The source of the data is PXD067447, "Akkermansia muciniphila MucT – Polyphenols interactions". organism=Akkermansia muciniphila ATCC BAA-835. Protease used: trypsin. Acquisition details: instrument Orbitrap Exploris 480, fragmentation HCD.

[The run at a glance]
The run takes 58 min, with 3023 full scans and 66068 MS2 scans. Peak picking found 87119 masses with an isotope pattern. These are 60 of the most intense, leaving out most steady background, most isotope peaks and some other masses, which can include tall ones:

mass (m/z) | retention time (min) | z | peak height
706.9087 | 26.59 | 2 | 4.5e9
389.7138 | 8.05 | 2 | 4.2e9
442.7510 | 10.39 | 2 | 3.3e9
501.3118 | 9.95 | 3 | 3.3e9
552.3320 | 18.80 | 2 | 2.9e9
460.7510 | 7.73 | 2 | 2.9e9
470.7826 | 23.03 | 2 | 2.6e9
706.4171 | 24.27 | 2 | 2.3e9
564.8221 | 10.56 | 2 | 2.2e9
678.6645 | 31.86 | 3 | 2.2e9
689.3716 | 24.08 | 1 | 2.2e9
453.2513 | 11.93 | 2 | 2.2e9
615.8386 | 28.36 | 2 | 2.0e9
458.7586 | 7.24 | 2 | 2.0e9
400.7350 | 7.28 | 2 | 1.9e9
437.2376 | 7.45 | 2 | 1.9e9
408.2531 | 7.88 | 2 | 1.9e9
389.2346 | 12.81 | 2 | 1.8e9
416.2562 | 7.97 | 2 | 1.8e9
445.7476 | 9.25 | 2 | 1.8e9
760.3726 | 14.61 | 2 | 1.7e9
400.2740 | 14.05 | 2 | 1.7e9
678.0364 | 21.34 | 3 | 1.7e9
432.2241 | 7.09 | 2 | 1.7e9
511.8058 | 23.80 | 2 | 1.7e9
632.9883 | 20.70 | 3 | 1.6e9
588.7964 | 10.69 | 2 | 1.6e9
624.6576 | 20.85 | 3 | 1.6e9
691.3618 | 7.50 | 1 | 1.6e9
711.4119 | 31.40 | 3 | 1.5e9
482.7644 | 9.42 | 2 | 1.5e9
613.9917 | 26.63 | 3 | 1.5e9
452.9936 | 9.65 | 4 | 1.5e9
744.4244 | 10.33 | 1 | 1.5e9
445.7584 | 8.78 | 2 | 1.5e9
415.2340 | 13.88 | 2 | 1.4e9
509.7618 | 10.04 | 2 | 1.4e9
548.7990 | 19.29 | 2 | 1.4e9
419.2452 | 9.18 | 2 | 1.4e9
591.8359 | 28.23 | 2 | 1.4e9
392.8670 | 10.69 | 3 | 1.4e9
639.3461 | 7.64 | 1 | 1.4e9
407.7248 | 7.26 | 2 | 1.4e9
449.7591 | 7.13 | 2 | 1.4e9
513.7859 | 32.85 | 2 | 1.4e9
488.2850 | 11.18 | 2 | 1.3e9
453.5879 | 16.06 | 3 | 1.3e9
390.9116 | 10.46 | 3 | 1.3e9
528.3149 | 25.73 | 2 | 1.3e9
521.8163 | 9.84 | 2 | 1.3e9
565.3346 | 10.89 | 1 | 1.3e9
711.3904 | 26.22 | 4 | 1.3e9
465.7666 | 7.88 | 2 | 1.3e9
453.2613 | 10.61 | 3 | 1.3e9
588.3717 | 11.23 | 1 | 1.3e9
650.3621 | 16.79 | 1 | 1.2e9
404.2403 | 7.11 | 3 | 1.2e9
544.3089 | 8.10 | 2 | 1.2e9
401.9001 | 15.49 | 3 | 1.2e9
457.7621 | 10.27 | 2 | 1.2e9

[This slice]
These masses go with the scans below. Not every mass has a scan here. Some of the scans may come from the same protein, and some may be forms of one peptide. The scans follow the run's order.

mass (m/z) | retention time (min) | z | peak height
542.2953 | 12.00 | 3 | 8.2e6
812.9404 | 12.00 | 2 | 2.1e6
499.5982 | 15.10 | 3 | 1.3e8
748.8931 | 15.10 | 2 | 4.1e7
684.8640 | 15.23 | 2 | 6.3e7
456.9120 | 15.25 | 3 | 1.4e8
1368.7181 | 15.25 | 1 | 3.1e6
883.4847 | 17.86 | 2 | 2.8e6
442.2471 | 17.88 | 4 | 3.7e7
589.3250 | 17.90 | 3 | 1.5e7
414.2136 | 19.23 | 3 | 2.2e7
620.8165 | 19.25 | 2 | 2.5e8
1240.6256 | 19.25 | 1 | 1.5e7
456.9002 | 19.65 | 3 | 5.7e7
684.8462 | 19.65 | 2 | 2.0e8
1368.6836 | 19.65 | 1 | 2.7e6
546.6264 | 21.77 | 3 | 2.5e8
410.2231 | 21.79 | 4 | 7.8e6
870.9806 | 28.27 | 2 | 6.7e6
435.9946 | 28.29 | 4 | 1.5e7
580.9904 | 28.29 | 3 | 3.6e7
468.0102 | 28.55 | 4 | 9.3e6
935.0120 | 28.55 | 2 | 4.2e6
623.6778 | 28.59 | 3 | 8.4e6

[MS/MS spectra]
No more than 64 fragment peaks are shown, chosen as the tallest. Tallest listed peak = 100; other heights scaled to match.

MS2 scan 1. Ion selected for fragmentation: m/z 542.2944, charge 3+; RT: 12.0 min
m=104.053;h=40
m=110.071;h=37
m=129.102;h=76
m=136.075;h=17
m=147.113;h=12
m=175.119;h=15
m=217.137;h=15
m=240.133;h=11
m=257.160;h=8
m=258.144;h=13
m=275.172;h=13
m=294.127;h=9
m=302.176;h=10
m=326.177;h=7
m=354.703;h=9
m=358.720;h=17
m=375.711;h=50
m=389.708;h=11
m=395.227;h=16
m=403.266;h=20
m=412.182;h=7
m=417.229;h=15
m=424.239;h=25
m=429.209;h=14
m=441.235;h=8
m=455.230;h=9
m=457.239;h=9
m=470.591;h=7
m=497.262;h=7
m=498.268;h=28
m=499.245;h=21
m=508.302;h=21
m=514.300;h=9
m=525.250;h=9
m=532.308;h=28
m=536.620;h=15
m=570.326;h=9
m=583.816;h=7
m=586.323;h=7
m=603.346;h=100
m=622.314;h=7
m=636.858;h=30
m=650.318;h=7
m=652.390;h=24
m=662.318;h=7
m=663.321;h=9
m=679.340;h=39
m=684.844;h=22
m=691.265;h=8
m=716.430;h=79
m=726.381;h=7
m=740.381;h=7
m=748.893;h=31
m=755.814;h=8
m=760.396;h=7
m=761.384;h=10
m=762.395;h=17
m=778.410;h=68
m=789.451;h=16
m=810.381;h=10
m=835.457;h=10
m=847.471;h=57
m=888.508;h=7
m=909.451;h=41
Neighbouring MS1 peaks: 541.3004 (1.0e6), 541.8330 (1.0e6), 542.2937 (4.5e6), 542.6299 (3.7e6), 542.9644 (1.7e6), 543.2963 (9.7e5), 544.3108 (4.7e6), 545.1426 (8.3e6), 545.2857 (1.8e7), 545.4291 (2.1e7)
Ions assigned: 147.113 -> y1 +K | 275.172 -> y2 +Q | 403.266 -> y3 +K | 532.308 -> y4 +E | 603.346 -> y5 +A | 302.176 -> y5++ | 716.430 -> y6 +L | 358.720 -> y6++ | 847.471 -> y7 +M | 424.239 -> y7++ | 583.816 -> y10++ +YGV | 684.844 -> y12++ +SD | 748.893 -> y13++ +K | 129.102 -> b2++ +KK | 622.314 -> b5 +SDY | 679.340 -> b6 +G | 778.410 -> b7 +V | 389.708 -> b7++ | 909.451 -> b8 +M | 455.230 -> b8++ | 257.160 -> y2-H2O | 258.144 -> y2-NH3 | 514.300 -> y4-H2O | 586.323 -> y5-NH3 | 740.381 -> y13-NH3++ | 662.318 -> b6-NH3 | 760.396 -> b7-H2O | 761.384 -> b7-NH3 | 536.620 -> p-NH3+++ | 457.239 -> internal AEKQ | 104.053 -> immonium M | 136.075 -> immonium Y
Assignment: KKSDYGVMLAEKQK - firm, 99%
From: Small ribosomal subunit protein uS4 (rpsD, B2UNG3)

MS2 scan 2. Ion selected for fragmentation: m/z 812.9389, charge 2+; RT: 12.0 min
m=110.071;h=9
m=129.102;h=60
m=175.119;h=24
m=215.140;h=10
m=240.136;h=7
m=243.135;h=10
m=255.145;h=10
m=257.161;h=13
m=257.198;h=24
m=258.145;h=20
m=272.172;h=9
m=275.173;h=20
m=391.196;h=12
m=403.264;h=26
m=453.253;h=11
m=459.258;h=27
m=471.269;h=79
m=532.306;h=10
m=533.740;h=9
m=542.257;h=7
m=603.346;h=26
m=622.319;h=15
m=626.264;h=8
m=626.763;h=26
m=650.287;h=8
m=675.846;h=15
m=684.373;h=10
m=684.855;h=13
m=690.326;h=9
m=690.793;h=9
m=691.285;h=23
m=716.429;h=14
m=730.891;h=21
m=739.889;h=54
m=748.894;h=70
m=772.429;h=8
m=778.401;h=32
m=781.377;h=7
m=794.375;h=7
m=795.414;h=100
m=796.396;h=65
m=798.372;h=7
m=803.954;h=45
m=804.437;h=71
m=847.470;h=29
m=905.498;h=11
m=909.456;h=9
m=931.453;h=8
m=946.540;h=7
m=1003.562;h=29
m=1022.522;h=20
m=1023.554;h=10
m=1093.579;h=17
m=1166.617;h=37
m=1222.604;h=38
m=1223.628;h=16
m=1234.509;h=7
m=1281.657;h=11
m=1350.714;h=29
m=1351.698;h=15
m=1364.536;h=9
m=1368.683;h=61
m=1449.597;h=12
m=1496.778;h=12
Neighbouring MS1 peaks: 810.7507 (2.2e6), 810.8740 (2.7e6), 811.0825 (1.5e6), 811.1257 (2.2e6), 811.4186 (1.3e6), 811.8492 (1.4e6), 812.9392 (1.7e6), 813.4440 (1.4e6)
The same neutral mass as scan 1, at another charge and at about the same time. Shared peaks include scan 1's y2, y3, y4, y5, y6, y7, y12++ and y13++.
Ions assigned: 275.173 -> y2 +QK | 403.264 -> y3 +K | 532.306 -> y4 +E | 603.346 -> y5 +A | 716.429 -> y6 +L | 847.470 -> y7 +M | 946.540 -> y8 +V | 1003.562 -> y9 +G | 1166.617 -> y10 +Y | 1281.657 -> y11 +D | 1368.683 -> y12 +S | 684.855 -> y12++ | 1496.778 -> y13 +K | 748.894 -> y13++ | 257.198 -> b2 +KK | 459.258 -> b4 +SD | 622.319 -> b5 +Y | 778.401 -> b7 +GV | 909.456 -> b8 +M | 1022.522 -> b9 +L | 1093.579 -> b10 +A | 1222.604 -> b11 +E | 1350.714 -> b12 +K | 675.846 -> b12++ | 739.889 -> b13++ +Q | 129.102 -> y1-H2O | 257.161 -> y2-H2O | 258.145 -> y2-NH3 | 730.891 -> b13-H2O++ | 804.437 -> p-NH3++
Assignment: KKSDYGVMLAEKQK - firm, 99%
From: Small ribosomal subunit protein uS4 (rpsD, B2UNG3)

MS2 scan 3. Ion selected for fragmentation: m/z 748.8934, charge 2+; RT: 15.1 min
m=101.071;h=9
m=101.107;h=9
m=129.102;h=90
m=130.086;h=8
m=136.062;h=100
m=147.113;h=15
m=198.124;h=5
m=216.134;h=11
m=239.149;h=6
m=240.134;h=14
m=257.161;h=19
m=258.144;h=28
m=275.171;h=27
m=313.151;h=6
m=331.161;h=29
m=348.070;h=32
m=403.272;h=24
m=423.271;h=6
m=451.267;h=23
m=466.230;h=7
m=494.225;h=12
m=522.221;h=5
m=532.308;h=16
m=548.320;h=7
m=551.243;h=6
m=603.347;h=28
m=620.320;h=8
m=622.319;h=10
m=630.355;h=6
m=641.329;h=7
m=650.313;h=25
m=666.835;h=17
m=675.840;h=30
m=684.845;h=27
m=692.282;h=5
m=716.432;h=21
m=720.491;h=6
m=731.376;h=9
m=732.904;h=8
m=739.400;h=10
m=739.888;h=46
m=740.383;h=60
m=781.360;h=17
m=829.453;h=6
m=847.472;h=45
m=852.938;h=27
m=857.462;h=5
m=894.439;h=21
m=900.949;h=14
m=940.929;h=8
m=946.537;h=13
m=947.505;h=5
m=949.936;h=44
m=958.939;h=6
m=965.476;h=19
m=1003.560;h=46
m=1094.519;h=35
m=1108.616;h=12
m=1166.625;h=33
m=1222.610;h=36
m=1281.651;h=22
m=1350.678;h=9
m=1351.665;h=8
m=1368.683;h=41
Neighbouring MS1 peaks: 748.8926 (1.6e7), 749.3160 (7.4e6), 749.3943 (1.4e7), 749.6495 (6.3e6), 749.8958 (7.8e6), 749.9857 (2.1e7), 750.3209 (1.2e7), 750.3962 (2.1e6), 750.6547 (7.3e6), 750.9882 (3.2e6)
Compared with scan 1, the neutral mass is about 128.09 Da lighter. Shared peaks include that scan's y1, y2, y4, y5, y6, y7 and y12++. Shifted by that mass: scan 1's b5 to 494.225 (b4 here), b6 to 551.243 (b5 here), b7 to 650.313 (b6 here), b8 to 781.360 (b7 here).
Ions assigned: 147.113 -> y1 +K | 275.171 -> y2 +Q | 532.308 -> y4 +EK | 603.347 -> y5 +A | 716.432 -> y6 +L | 847.472 -> y7 +M | 946.537 -> y8 +V | 1003.560 -> y9 +G | 1166.625 -> y10 +Y | 1281.651 -> y11 +D | 641.329 -> y11++ | 1368.683 -> y12 +S | 684.845 -> y12++ | 216.134 -> b2 +KS | 331.161 -> b3 +D | 494.225 -> b4 +Y | 551.243 -> b5 +G | 650.313 -> b6 +V | 781.360 -> b7 +M | 894.439 -> b8 +L | 965.476 -> b9 +A | 1094.519 -> b10 +E | 1222.610 -> b11 +K | 1350.678 -> b12 +Q | 675.840 -> b12++ | 129.102 -> y1-H2O | 130.086 -> y1-NH3 | 257.161 -> y2-H2O | 258.144 -> y2-NH3 | 829.453 -> y7-H2O | 1351.665 -> y12-NH3 | 198.124 -> b2-H2O | 313.151 -> b3-H2O | 666.835 -> b12-H2O++ | 101.107 -> a1 | 466.230 -> a4 | 622.319 -> a6 | 739.888 -> p-H2O++ | 740.383 -> p-NH3++ | 101.071 -> immonium Q
Assignment: KSDYGVMLAEKQK - firm, 99%
From: Small ribosomal subunit protein uS4 (rpsD, B2UNG3)

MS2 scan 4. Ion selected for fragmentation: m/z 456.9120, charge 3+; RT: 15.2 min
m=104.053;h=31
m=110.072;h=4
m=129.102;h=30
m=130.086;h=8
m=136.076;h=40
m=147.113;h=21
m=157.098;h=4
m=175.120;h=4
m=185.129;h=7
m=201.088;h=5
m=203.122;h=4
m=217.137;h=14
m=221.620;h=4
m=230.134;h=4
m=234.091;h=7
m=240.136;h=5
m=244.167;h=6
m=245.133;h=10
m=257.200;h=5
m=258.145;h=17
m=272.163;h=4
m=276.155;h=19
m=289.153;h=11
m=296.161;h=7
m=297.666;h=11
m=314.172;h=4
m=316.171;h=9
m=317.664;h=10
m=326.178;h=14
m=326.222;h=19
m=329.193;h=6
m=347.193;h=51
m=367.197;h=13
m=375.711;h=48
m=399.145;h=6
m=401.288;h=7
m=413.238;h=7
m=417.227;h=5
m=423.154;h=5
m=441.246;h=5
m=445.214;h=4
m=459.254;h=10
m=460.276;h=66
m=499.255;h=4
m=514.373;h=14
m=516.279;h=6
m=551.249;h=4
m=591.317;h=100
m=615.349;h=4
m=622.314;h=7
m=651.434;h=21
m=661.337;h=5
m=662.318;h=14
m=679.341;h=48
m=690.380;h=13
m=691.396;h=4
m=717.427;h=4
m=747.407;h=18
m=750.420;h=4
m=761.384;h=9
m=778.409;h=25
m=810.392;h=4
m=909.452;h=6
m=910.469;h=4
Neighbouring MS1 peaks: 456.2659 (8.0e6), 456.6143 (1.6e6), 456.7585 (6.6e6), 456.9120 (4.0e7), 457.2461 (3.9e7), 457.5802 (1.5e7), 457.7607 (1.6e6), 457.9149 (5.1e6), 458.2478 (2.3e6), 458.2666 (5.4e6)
Relative to scan 1, this peptide measures about 256.15 Da lighter. Shared peaks include that scan's b2++, b5, b6, b7, b8 and y1. Moved by the same mass, divided by the ion's charge: that scan's y4 to 276.155 (y2 here), y5 to 347.193 (y3 here), y6 to 460.276 (y4 here), y7 to 591.317 (y5 here), y7++ to 296.161 (y5++ here).
Ions assigned: 147.113 -> y1 +K | 276.155 -> y2 +E | 347.193 -> y3 +A | 460.276 -> y4 +L | 591.317 -> y5 +M | 296.161 -> y5++ | 690.380 -> y6 +V | 747.407 -> y7 +G | 910.469 -> y8 +Y | 257.200 -> b2 +KK | 129.102 -> b2++ | 459.254 -> b4 +SD | 230.134 -> b4++ | 622.314 -> b5 +Y | 679.341 -> b6 +G | 778.409 -> b7 +V | 909.452 -> b8 +M | 130.086 -> y1-NH3 | 258.145 -> y2-H2O | 326.222 -> b3-H2O | 441.246 -> b4-H2O | 221.620 -> b4-NH3++ | 661.337 -> b6-H2O | 662.318 -> b6-NH3 | 761.384 -> b7-NH3 | 157.098 -> internal GV | 185.129 -> internal LA | 201.088 -> internal AE | 217.137 -> internal ML-CO | 245.133 -> internal ML | 314.172 -> internal LAE | 316.171 -> internal MLA | 423.154 -> internal SDYG | 445.214 -> internal MLAE | 104.053 -> immonium M | 136.076 -> immonium Y
Assignment: KKSDYGVMLAEK - firm, 99%
From: Small ribosomal subunit protein uS4 (rpsD, B2UNG3)

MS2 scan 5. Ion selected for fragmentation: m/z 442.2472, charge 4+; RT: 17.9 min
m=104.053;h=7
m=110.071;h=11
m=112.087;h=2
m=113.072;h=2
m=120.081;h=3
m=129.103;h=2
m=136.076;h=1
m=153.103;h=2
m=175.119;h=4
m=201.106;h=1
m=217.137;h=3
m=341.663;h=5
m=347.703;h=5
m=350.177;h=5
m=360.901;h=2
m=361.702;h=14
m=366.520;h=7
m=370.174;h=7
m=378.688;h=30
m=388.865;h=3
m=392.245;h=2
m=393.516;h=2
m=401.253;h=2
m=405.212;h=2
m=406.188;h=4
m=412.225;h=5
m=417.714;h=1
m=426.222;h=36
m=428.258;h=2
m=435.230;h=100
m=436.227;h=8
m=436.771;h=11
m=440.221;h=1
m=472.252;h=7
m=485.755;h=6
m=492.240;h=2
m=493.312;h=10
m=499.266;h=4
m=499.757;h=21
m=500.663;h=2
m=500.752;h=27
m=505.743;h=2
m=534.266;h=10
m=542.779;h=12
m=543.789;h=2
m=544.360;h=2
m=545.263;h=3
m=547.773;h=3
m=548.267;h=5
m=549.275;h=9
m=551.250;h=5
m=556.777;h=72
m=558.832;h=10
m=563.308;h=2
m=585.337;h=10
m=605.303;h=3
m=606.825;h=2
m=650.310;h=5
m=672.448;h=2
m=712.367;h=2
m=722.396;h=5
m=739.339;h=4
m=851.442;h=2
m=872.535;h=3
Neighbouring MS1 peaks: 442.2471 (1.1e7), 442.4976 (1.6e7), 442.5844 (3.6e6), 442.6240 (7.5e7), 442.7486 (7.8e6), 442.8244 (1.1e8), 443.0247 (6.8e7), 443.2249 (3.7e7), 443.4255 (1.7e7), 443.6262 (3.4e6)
Relative to scan 3, this peptide measures about 269.19 Da heavier. Shared peaks include that scan's b5 and b6. Shifted by that mass: scan 3's y2 to 544.360 (y4 here), y5 to 872.535 (y7 here).
Ions assigned: 175.119 -> y1 +R | 544.360 -> y4 +QKL | 672.448 -> y5 +K | 401.253 -> y6++ +E | 872.535 -> y7 +A | 436.771 -> y7++ | 493.312 -> y8++ +L | 558.832 -> y9++ +M | 551.250 -> b5 | 650.310 -> b6 +V | 547.773 -> b10++ | 392.245 -> y6-H2O++ | 428.258 -> y7-NH3++ | 104.053 -> immonium M | 112.087 -> immonium R-NH3 | 136.076 -> immonium Y
Assignment: KSDYGVMLAEKQKLR - good, 90%
From: Small ribosomal subunit protein uS4 (rpsD, B2UNG3)

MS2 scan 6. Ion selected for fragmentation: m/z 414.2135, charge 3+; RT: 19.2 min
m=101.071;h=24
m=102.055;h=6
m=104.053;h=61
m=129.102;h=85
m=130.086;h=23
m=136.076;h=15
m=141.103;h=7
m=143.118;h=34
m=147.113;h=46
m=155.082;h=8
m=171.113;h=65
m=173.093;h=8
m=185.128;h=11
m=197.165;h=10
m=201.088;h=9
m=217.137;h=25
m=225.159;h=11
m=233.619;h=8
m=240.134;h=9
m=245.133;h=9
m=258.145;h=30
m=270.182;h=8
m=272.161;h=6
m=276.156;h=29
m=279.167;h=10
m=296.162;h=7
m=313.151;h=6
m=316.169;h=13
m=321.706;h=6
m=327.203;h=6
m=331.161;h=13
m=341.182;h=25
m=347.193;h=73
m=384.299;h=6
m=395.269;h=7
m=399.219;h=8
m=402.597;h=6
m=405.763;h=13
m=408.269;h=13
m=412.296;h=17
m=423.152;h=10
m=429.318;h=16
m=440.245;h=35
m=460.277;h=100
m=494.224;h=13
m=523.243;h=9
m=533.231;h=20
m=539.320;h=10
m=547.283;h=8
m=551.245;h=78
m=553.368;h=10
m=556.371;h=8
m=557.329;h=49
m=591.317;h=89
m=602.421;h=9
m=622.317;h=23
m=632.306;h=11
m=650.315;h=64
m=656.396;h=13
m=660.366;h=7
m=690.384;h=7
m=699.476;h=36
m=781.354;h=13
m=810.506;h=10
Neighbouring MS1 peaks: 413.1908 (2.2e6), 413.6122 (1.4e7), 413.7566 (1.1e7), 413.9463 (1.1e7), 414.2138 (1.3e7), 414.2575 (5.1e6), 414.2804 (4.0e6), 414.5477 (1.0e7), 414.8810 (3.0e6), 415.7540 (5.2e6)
Relative to scan 4, the neutral mass is about 128.10 Da lighter. Shared peaks include that scan's y1, y2, y3, y4, y5, y5++ and y6. Moved by the same mass: that scan's b4 to 331.161 (b3 here), b5 to 494.224 (b4 here), b6 to 551.245 (b5 here), b7 to 650.315 (b6 here), b8 to 781.354 (b7 here).
Ions assigned: 147.113 -> y1 +K | 276.156 -> y2 +E | 347.193 -> y3 +A | 460.277 -> y4 +L | 591.317 -> y5 +M | 296.162 -> y5++ | 690.384 -> y6 +V | 331.161 -> b3 +KSD | 494.224 -> b4 +Y | 551.245 -> b5 +G | 650.315 -> b6 +V | 781.354 -> b7 +M | 129.102 -> y1-H2O | 130.086 -> y1-NH3 | 258.145 -> y2-H2O | 313.151 -> b3-H2O | 533.231 -> b5-H2O | 632.306 -> b6-H2O | 622.317 -> a6 | 173.093 -> internal AE-CO | 185.128 -> internal LA | 201.088 -> internal AE | 217.137 -> internal ML-CO | 245.133 -> internal ML | 316.169 -> internal MLA | 423.152 -> internal SDYG | 102.055 -> immonium E | 104.053 -> immonium M | 136.076 -> immonium Y
Assignment: KSDYGVMLAEK - firm, 99%
From: Small ribosomal subunit protein uS4 (rpsD, B2UNG3)

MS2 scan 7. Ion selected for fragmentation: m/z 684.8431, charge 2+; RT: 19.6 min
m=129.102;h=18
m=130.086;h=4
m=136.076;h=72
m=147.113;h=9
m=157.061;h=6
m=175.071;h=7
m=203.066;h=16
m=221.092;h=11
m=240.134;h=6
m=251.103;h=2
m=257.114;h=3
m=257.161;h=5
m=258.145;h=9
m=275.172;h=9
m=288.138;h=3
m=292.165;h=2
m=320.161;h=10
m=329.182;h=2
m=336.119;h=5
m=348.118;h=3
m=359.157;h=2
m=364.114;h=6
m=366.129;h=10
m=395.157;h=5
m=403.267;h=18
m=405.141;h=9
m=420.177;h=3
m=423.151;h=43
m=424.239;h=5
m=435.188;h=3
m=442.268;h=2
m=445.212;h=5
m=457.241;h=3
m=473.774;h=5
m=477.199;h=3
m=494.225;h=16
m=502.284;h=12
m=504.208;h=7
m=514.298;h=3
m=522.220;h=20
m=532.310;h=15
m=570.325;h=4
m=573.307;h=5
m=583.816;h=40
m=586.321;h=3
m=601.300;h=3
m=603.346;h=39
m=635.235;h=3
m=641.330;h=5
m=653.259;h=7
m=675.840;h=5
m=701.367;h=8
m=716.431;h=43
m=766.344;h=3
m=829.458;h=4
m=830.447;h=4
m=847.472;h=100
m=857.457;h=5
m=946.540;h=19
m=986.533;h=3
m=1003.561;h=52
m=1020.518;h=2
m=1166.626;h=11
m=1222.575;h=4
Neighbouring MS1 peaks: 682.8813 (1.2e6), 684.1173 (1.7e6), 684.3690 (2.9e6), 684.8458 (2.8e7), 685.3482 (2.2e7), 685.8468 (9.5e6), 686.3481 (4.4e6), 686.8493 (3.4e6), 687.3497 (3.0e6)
Relative to scan 3, this peptide measures about 128.10 Da lighter. The peaks in common include scan 3's y4, y5, y6, y7, y8, y9, y10 and y11++. Shifted by that mass: scan 3's b3 to 203.066 (b2 here), b4 to 366.129 (b3 here), b5 to 423.151 (b4 here), b6 to 522.220 (b5 here), b7 to 653.259 (b6 here).
Ions assigned: 147.113 -> y1 +K | 275.172 -> y2 +Q | 403.267 -> y3 +K | 532.310 -> y4 +E | 603.346 -> y5 +A | 716.431 -> y6 +L | 847.472 -> y7 +M | 424.239 -> y7++ | 946.540 -> y8 +V | 473.774 -> y8++ | 1003.561 -> y9 +G | 502.284 -> y9++ | 1166.626 -> y10 +Y | 583.816 -> y10++ | 641.330 -> y11++ +D | 203.066 -> b2 +SD | 366.129 -> b3 +Y | 423.151 -> b4 +G | 522.220 -> b5 +V | 653.259 -> b6 +M | 766.344 -> b7 +L | 1222.575 -> b11 | 129.102 -> y1-H2O | 130.086 -> y1-NH3 | 257.161 -> y2-H2O | 258.145 -> y2-NH3 | 514.298 -> y4-H2O | 586.321 -> y5-NH3 | 829.458 -> y7-H2O | 830.447 -> y7-NH3 | 986.533 -> y9-NH3 | 348.118 -> b3-H2O | 405.141 -> b4-H2O | 504.208 -> b5-H2O | 175.071 -> a2 | 395.157 -> a4 | 494.225 -> a5 | 675.840 -> p-H2O++ | 221.092 -> internal YG | 288.138 -> internal GVM | 320.161 -> internal YGV | 329.182 -> internal AEK | 336.119 -> internal DYG | 435.188 -> internal DYGV | 442.268 -> internal LAEK | 445.212 -> internal MLAE | 457.241 -> internal AEKQ | 136.076 -> immonium Y
Assignment: SDYGVMLAEKQK - firm, 99%
From: Small ribosomal subunit protein uS4 (rpsD, B2UNG3)

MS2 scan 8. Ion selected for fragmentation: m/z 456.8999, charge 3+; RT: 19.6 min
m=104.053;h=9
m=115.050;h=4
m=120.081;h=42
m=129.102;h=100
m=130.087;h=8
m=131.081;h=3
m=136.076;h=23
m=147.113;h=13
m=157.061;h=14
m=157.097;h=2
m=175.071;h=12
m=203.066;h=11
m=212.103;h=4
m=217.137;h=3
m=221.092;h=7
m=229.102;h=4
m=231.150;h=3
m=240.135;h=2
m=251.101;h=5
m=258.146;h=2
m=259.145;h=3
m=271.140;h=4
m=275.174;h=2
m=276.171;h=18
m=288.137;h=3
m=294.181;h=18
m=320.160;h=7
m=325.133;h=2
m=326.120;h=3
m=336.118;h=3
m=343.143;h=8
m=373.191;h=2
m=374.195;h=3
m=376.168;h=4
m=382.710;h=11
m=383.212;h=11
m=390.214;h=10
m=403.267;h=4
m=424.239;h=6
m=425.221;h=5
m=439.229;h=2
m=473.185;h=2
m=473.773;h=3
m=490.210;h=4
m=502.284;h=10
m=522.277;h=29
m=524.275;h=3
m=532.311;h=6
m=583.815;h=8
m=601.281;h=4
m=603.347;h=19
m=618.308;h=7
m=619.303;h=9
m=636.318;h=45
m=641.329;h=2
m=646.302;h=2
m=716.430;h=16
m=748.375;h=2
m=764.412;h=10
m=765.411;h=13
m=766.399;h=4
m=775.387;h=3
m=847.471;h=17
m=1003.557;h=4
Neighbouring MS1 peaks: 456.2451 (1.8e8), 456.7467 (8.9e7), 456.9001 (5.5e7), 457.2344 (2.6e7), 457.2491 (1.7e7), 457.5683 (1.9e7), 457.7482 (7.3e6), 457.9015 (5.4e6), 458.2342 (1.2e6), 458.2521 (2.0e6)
Same neutral mass as scan 7, in a different charge state and at about the same time. Shared peaks include scan 7's y6, y7, y7++, y8++, y9, y9++, y10++ and y11++.
Ions assigned: 147.113 -> y1 +K | 275.174 -> y2 +Q | 403.267 -> y3 +K | 532.311 -> y4 +E | 603.347 -> y5 +A | 716.430 -> y6 +L | 847.471 -> y7 +M | 424.239 -> y7++ | 473.773 -> y8++ +V | 1003.557 -> y9 +G | 502.284 -> y9++ | 583.815 -> y10++ +Y | 641.329 -> y11++ +D | 203.066 -> b2 +SD | 129.102 -> y1-H2O | 130.087 -> y1-NH3 | 258.146 -> y2-NH3 | 175.071 -> a2 | 288.137 -> internal GVM | 320.160 -> internal YGV | 336.118 -> internal DYG | 104.053 -> immonium M | 136.076 -> immonium Y
Assignment: SDYGVMLAEKQK - firm, 99%
From: Small ribosomal subunit protein uS4 (rpsD, B2UNG3)
Probable second peptide in the scan: FKNPMFK [z=2] - 276.171 -> b2 | 294.181 -> y2 | 390.214 -> b3 | 425.221 -> y3 | 522.277 -> y4 | 618.308 -> b5 | 636.318 -> y5 | 764.412 -> y6

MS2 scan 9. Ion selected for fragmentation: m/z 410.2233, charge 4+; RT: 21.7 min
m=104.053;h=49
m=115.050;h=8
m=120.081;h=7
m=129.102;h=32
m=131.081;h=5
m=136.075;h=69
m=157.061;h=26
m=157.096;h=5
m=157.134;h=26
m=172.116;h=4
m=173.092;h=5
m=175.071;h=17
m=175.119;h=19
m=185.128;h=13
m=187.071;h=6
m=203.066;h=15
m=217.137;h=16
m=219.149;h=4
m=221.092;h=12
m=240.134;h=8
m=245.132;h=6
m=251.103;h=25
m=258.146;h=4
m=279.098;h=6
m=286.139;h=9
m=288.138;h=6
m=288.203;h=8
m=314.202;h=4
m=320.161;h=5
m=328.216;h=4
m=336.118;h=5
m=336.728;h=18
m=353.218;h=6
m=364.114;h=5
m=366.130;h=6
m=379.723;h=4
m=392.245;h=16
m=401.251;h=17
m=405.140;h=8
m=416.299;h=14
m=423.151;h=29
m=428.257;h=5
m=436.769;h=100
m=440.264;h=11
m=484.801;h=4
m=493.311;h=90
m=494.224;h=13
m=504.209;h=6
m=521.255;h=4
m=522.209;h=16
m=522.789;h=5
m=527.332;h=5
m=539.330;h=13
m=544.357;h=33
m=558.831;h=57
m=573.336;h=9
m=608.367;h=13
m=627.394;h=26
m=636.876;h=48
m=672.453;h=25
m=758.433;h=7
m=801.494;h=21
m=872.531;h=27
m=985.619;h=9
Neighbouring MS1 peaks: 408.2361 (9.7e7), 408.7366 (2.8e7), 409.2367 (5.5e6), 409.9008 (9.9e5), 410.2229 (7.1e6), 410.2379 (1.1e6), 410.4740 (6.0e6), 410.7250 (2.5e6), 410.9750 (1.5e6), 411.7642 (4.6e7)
Against scan 5, the neutral mass is about 128.10 Da lighter. Shared peaks include that scan's y1, y4, y5, y6++, y7, y7++, y8++ and y9++. Shifted by that mass: that scan's b5 to 423.151 (b4 here).
Ions assigned: 175.119 -> y1 +R | 288.203 -> y2 +L | 416.299 -> y3 +K | 544.357 -> y4 +Q | 672.453 -> y5 +K | 336.728 -> y5++ | 801.494 -> y6 +E | 401.251 -> y6++ | 872.531 -> y7 +A | 436.769 -> y7++ | 985.619 -> y8 +L | 493.311 -> y8++ | 558.831 -> y9++ +M | 608.367 -> y10++ +V | 636.876 -> y11++ +G | 203.066 -> b2 +SD | 366.130 -> b3 +Y | 423.151 -> b4 +G | 527.332 -> y4-NH3 | 328.216 -> y5-NH3++ | 392.245 -> y6-H2O++ | 428.257 -> y7-NH3++ | 484.801 -> y8-NH3++ | 405.140 -> b4-H2O | 504.209 -> b5-H2O | 175.071 -> a2 | 129.102 -> internal GV-CO | 157.096 -> internal GV | 157.134 -> internal LA-CO | 185.128 -> internal LA | 217.137 -> internal ML-CO | 221.092 -> internal YG | 240.134 -> internal EK-H2O | 245.132 -> internal ML | 251.103 -> internal DY-CO | 258.146 -> internal EK | 279.098 -> internal DY | 288.138 -> internal GVM | 320.161 -> internal YGV | 336.118 -> internal DYG | 104.053 -> immonium M | 136.075 -> immonium Y
Assignment: SDYGVMLAEKQKLR - firm, 99%
From: Small ribosomal subunit protein uS4 (rpsD, B2UNG3)

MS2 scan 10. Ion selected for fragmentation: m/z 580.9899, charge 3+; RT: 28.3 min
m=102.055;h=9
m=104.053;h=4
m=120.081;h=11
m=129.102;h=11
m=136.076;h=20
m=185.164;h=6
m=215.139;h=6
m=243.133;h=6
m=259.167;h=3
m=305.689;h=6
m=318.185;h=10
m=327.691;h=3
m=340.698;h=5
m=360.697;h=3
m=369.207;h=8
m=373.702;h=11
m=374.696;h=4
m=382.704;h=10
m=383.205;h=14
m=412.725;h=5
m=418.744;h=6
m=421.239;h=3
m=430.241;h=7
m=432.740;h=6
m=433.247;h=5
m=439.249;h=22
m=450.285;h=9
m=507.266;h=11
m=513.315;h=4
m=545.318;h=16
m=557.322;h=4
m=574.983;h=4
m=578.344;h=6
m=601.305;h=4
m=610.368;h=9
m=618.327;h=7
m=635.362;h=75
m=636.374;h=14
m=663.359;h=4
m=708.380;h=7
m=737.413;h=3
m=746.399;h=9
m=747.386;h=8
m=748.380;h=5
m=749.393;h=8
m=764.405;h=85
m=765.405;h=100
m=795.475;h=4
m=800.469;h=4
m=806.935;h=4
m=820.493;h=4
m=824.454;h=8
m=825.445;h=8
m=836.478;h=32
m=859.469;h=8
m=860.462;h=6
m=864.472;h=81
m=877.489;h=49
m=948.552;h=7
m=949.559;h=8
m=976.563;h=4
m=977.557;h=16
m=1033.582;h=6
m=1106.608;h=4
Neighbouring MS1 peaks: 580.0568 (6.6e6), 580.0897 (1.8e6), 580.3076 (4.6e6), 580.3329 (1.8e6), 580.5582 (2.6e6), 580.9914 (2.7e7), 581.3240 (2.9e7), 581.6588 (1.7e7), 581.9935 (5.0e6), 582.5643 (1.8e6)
Ions assigned: 450.285 -> y3 +FRK | 578.344 -> y4 +Q | 635.362 -> y5 +G | 318.185 -> y5++ | 764.405 -> y6 +E | 382.704 -> y6++ | 877.489 -> y7 +L | 439.249 -> y7++ | 976.563 -> y8 +V | 1033.582 -> y9 +G | 545.318 -> b4 | 708.380 -> b5 +Y | 765.405 -> b6 +G | 383.205 -> b6++ | 864.472 -> b7 +V | 432.740 -> b7++ | 977.557 -> b8 +L | 1106.608 -> b9 +E | 129.102 -> y1-H2O | 618.327 -> y5-NH3 | 746.399 -> y6-H2O | 373.702 -> y6-H2O++ | 859.469 -> y7-H2O | 860.462 -> y7-NH3 | 430.241 -> y7-H2O++ | 747.386 -> b6-H2O | 748.380 -> b6-NH3 | 374.696 -> b6-NH3++ | 737.413 -> a6 | 836.478 -> a7 | 949.559 -> a8 | 574.983 -> p-H2O+++ | 215.139 -> internal LE-CO | 243.133 -> internal LE | 433.247 -> internal YGVL | 102.055 -> immonium E | 120.081 -> immonium F | 136.076 -> immonium Y
Assignment: LRFQYGVLEGQFRK - firm, 99%
From: Small ribosomal subunit protein uS4 (rpsD, B2UNG3)

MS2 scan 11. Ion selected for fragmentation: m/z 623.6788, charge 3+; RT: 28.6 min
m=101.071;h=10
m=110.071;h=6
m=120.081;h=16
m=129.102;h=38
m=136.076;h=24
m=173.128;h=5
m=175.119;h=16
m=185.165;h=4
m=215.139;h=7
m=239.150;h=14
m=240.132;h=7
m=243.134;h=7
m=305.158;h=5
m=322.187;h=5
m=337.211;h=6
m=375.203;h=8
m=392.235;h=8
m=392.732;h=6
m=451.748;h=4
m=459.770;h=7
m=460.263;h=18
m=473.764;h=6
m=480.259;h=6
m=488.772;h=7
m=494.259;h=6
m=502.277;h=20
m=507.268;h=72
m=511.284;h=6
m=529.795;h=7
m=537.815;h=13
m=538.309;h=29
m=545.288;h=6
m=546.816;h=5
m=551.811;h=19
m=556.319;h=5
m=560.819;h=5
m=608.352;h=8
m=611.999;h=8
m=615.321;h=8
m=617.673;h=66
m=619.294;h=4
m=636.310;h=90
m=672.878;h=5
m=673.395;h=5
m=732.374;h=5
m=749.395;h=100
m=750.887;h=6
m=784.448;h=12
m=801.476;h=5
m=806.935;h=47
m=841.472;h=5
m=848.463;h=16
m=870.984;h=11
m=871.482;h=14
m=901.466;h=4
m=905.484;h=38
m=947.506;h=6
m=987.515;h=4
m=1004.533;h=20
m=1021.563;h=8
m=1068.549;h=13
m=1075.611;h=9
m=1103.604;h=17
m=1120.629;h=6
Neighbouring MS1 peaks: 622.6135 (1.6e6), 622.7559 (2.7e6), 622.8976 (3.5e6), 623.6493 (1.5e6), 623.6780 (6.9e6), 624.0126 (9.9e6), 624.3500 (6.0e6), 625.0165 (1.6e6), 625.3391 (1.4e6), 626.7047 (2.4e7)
Ions assigned: 175.119 -> y1 +R | 322.187 -> y2 +F | 507.268 -> y4 +GQ | 636.310 -> y5 +E | 749.395 -> y6 +L | 375.203 -> y6++ | 848.463 -> y7 +V | 905.484 -> y8 +G | 1068.549 -> y9 +Y | 806.935 -> y13++ | 870.984 -> y14++ +K | 337.211 -> b5++ | 801.476 -> b6 +Q | 1021.563 -> b8 +YG | 511.284 -> b8++ | 1120.629 -> b9 +V | 560.819 -> b9++ | 305.158 -> y2-NH3 | 732.374 -> y6-NH3 | 239.150 -> b2-H2O | 240.132 -> b2-NH3 | 120.081 -> b2-H2O++ | 784.448 -> b6-NH3 | 392.235 -> b6-H2O++ | 392.732 -> b6-NH3++ | 947.506 -> b7-NH3 | 473.764 -> b7-H2O++ | 1004.533 -> b8-NH3 | 502.277 -> b8-H2O++ | 1103.604 -> b9-NH3 | 551.811 -> b9-H2O++ | 608.352 -> b10-H2O++ | 672.878 -> b11-H2O++ | 101.071 -> a1 | 617.673 -> p-H2O+++ | 215.139 -> internal LE-CO | 243.134 -> internal LE | 136.076 -> immonium Y | 871.482 -> y14++ iso1
Assignment: QKLRFQYGVLEGQFR - firm, 99%
From: Small ribosomal subunit protein uS4 (rpsD, B2UNG3)

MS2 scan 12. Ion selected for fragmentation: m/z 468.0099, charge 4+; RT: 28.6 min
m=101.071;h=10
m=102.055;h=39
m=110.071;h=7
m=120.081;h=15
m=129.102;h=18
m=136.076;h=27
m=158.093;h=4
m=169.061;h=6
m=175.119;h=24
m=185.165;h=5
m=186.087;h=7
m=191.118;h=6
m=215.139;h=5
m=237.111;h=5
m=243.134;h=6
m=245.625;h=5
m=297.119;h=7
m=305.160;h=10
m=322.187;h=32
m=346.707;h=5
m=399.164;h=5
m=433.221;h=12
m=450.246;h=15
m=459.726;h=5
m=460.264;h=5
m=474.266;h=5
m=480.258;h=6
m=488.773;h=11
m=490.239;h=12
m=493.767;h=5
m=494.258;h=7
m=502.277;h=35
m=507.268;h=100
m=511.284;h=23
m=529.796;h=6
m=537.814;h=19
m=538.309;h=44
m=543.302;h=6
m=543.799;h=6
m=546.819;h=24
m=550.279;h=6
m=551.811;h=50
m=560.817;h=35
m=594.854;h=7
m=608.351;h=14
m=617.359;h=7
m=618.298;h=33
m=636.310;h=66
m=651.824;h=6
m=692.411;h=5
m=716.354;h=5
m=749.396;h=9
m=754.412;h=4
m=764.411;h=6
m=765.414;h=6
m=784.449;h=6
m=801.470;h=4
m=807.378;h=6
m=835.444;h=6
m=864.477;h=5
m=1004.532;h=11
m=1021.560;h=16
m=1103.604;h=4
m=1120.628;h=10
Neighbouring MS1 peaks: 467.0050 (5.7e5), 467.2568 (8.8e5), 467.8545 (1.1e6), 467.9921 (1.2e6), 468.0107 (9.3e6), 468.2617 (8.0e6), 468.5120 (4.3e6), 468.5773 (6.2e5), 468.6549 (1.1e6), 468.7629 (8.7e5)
Same neutral mass as scan 11, at another charge and at about the same time. Recurring here: that scan's b8++, b9, b9++, y1, y2, y4, y5 and y6.
Ions assigned: 175.119 -> y1 +R | 322.187 -> y2 +F | 450.246 -> y3 +Q | 507.268 -> y4 +G | 636.310 -> y5 +E | 749.396 -> y6 +L | 801.470 -> b6 | 1021.560 -> b8 +YG | 511.284 -> b8++ | 1120.628 -> b9 +V | 560.817 -> b9++ | 617.359 -> b10++ +L | 158.093 -> y1-NH3 | 305.160 -> y2-NH3 | 433.221 -> y3-NH3 | 490.239 -> y4-NH3 | 245.625 -> y4-NH3++ | 618.298 -> y5-H2O | 120.081 -> b2-H2O++ | 784.449 -> b6-NH3 | 1004.532 -> b8-NH3 | 502.277 -> b8-H2O++ | 1103.604 -> b9-NH3 | 551.811 -> b9-H2O++ | 608.351 -> b10-H2O++ | 765.414 -> b13-H2O++ | 101.071 -> a1 | 186.087 -> internal GQ | 215.139 -> internal LE-CO | 243.134 -> internal LE | 102.055 -> immonium E | 136.076 -> immonium Y
Assignment: QKLRFQYGVLEGQFR - firm, 99%
From: Small ribosomal subunit protein uS4 (rpsD, B2UNG3)

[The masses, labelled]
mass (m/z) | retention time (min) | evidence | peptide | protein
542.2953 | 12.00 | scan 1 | KKSDYGVMLAEKQK | rpsD
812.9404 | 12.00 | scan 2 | KKSDYGVMLAEKQK | rpsD
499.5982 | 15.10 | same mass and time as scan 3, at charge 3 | KSDYGVMLAEKQK | rpsD
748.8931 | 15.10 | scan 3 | KSDYGVMLAEKQK | rpsD
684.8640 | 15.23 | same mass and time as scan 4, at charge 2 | KKSDYGVMLAEK | rpsD
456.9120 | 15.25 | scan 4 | KKSDYGVMLAEK | rpsD
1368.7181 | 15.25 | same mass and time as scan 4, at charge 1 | KKSDYGVMLAEK | rpsD
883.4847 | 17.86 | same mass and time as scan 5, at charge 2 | KSDYGVMLAEKQKLR | rpsD
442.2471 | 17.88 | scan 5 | KSDYGVMLAEKQKLR | rpsD
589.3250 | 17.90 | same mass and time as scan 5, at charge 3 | KSDYGVMLAEKQKLR | rpsD
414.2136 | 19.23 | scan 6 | KSDYGVMLAEK | rpsD
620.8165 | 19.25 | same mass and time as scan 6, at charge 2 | KSDYGVMLAEK | rpsD
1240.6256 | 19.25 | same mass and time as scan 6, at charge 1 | KSDYGVMLAEK | rpsD
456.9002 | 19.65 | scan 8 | SDYGVMLAEKQK | rpsD
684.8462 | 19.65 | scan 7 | SDYGVMLAEKQK | rpsD
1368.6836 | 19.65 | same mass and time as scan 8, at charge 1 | SDYGVMLAEKQK | rpsD
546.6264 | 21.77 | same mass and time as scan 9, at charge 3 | SDYGVMLAEKQKLR | rpsD
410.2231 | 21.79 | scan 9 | SDYGVMLAEKQKLR | rpsD
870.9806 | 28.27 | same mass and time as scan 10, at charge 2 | LRFQYGVLEGQFRK | rpsD
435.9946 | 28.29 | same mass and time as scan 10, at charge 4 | LRFQYGVLEGQFRK | rpsD
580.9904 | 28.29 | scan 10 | LRFQYGVLEGQFRK | rpsD
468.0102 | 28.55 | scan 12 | QKLRFQYGVLEGQFR | rpsD
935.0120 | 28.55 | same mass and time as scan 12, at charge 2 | QKLRFQYGVLEGQFR | rpsD
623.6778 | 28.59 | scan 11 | QKLRFQYGVLEGQFR | rpsD

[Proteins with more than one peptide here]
- Scans 1, 2, 3, 4, 5, 6, 7, 8, 9, 10, 11 and 12: 9 peptides of Small ribosomal subunit protein uS4 (rpsD, B2UNG3). These scans cover residues 44-71 of its 203 residues.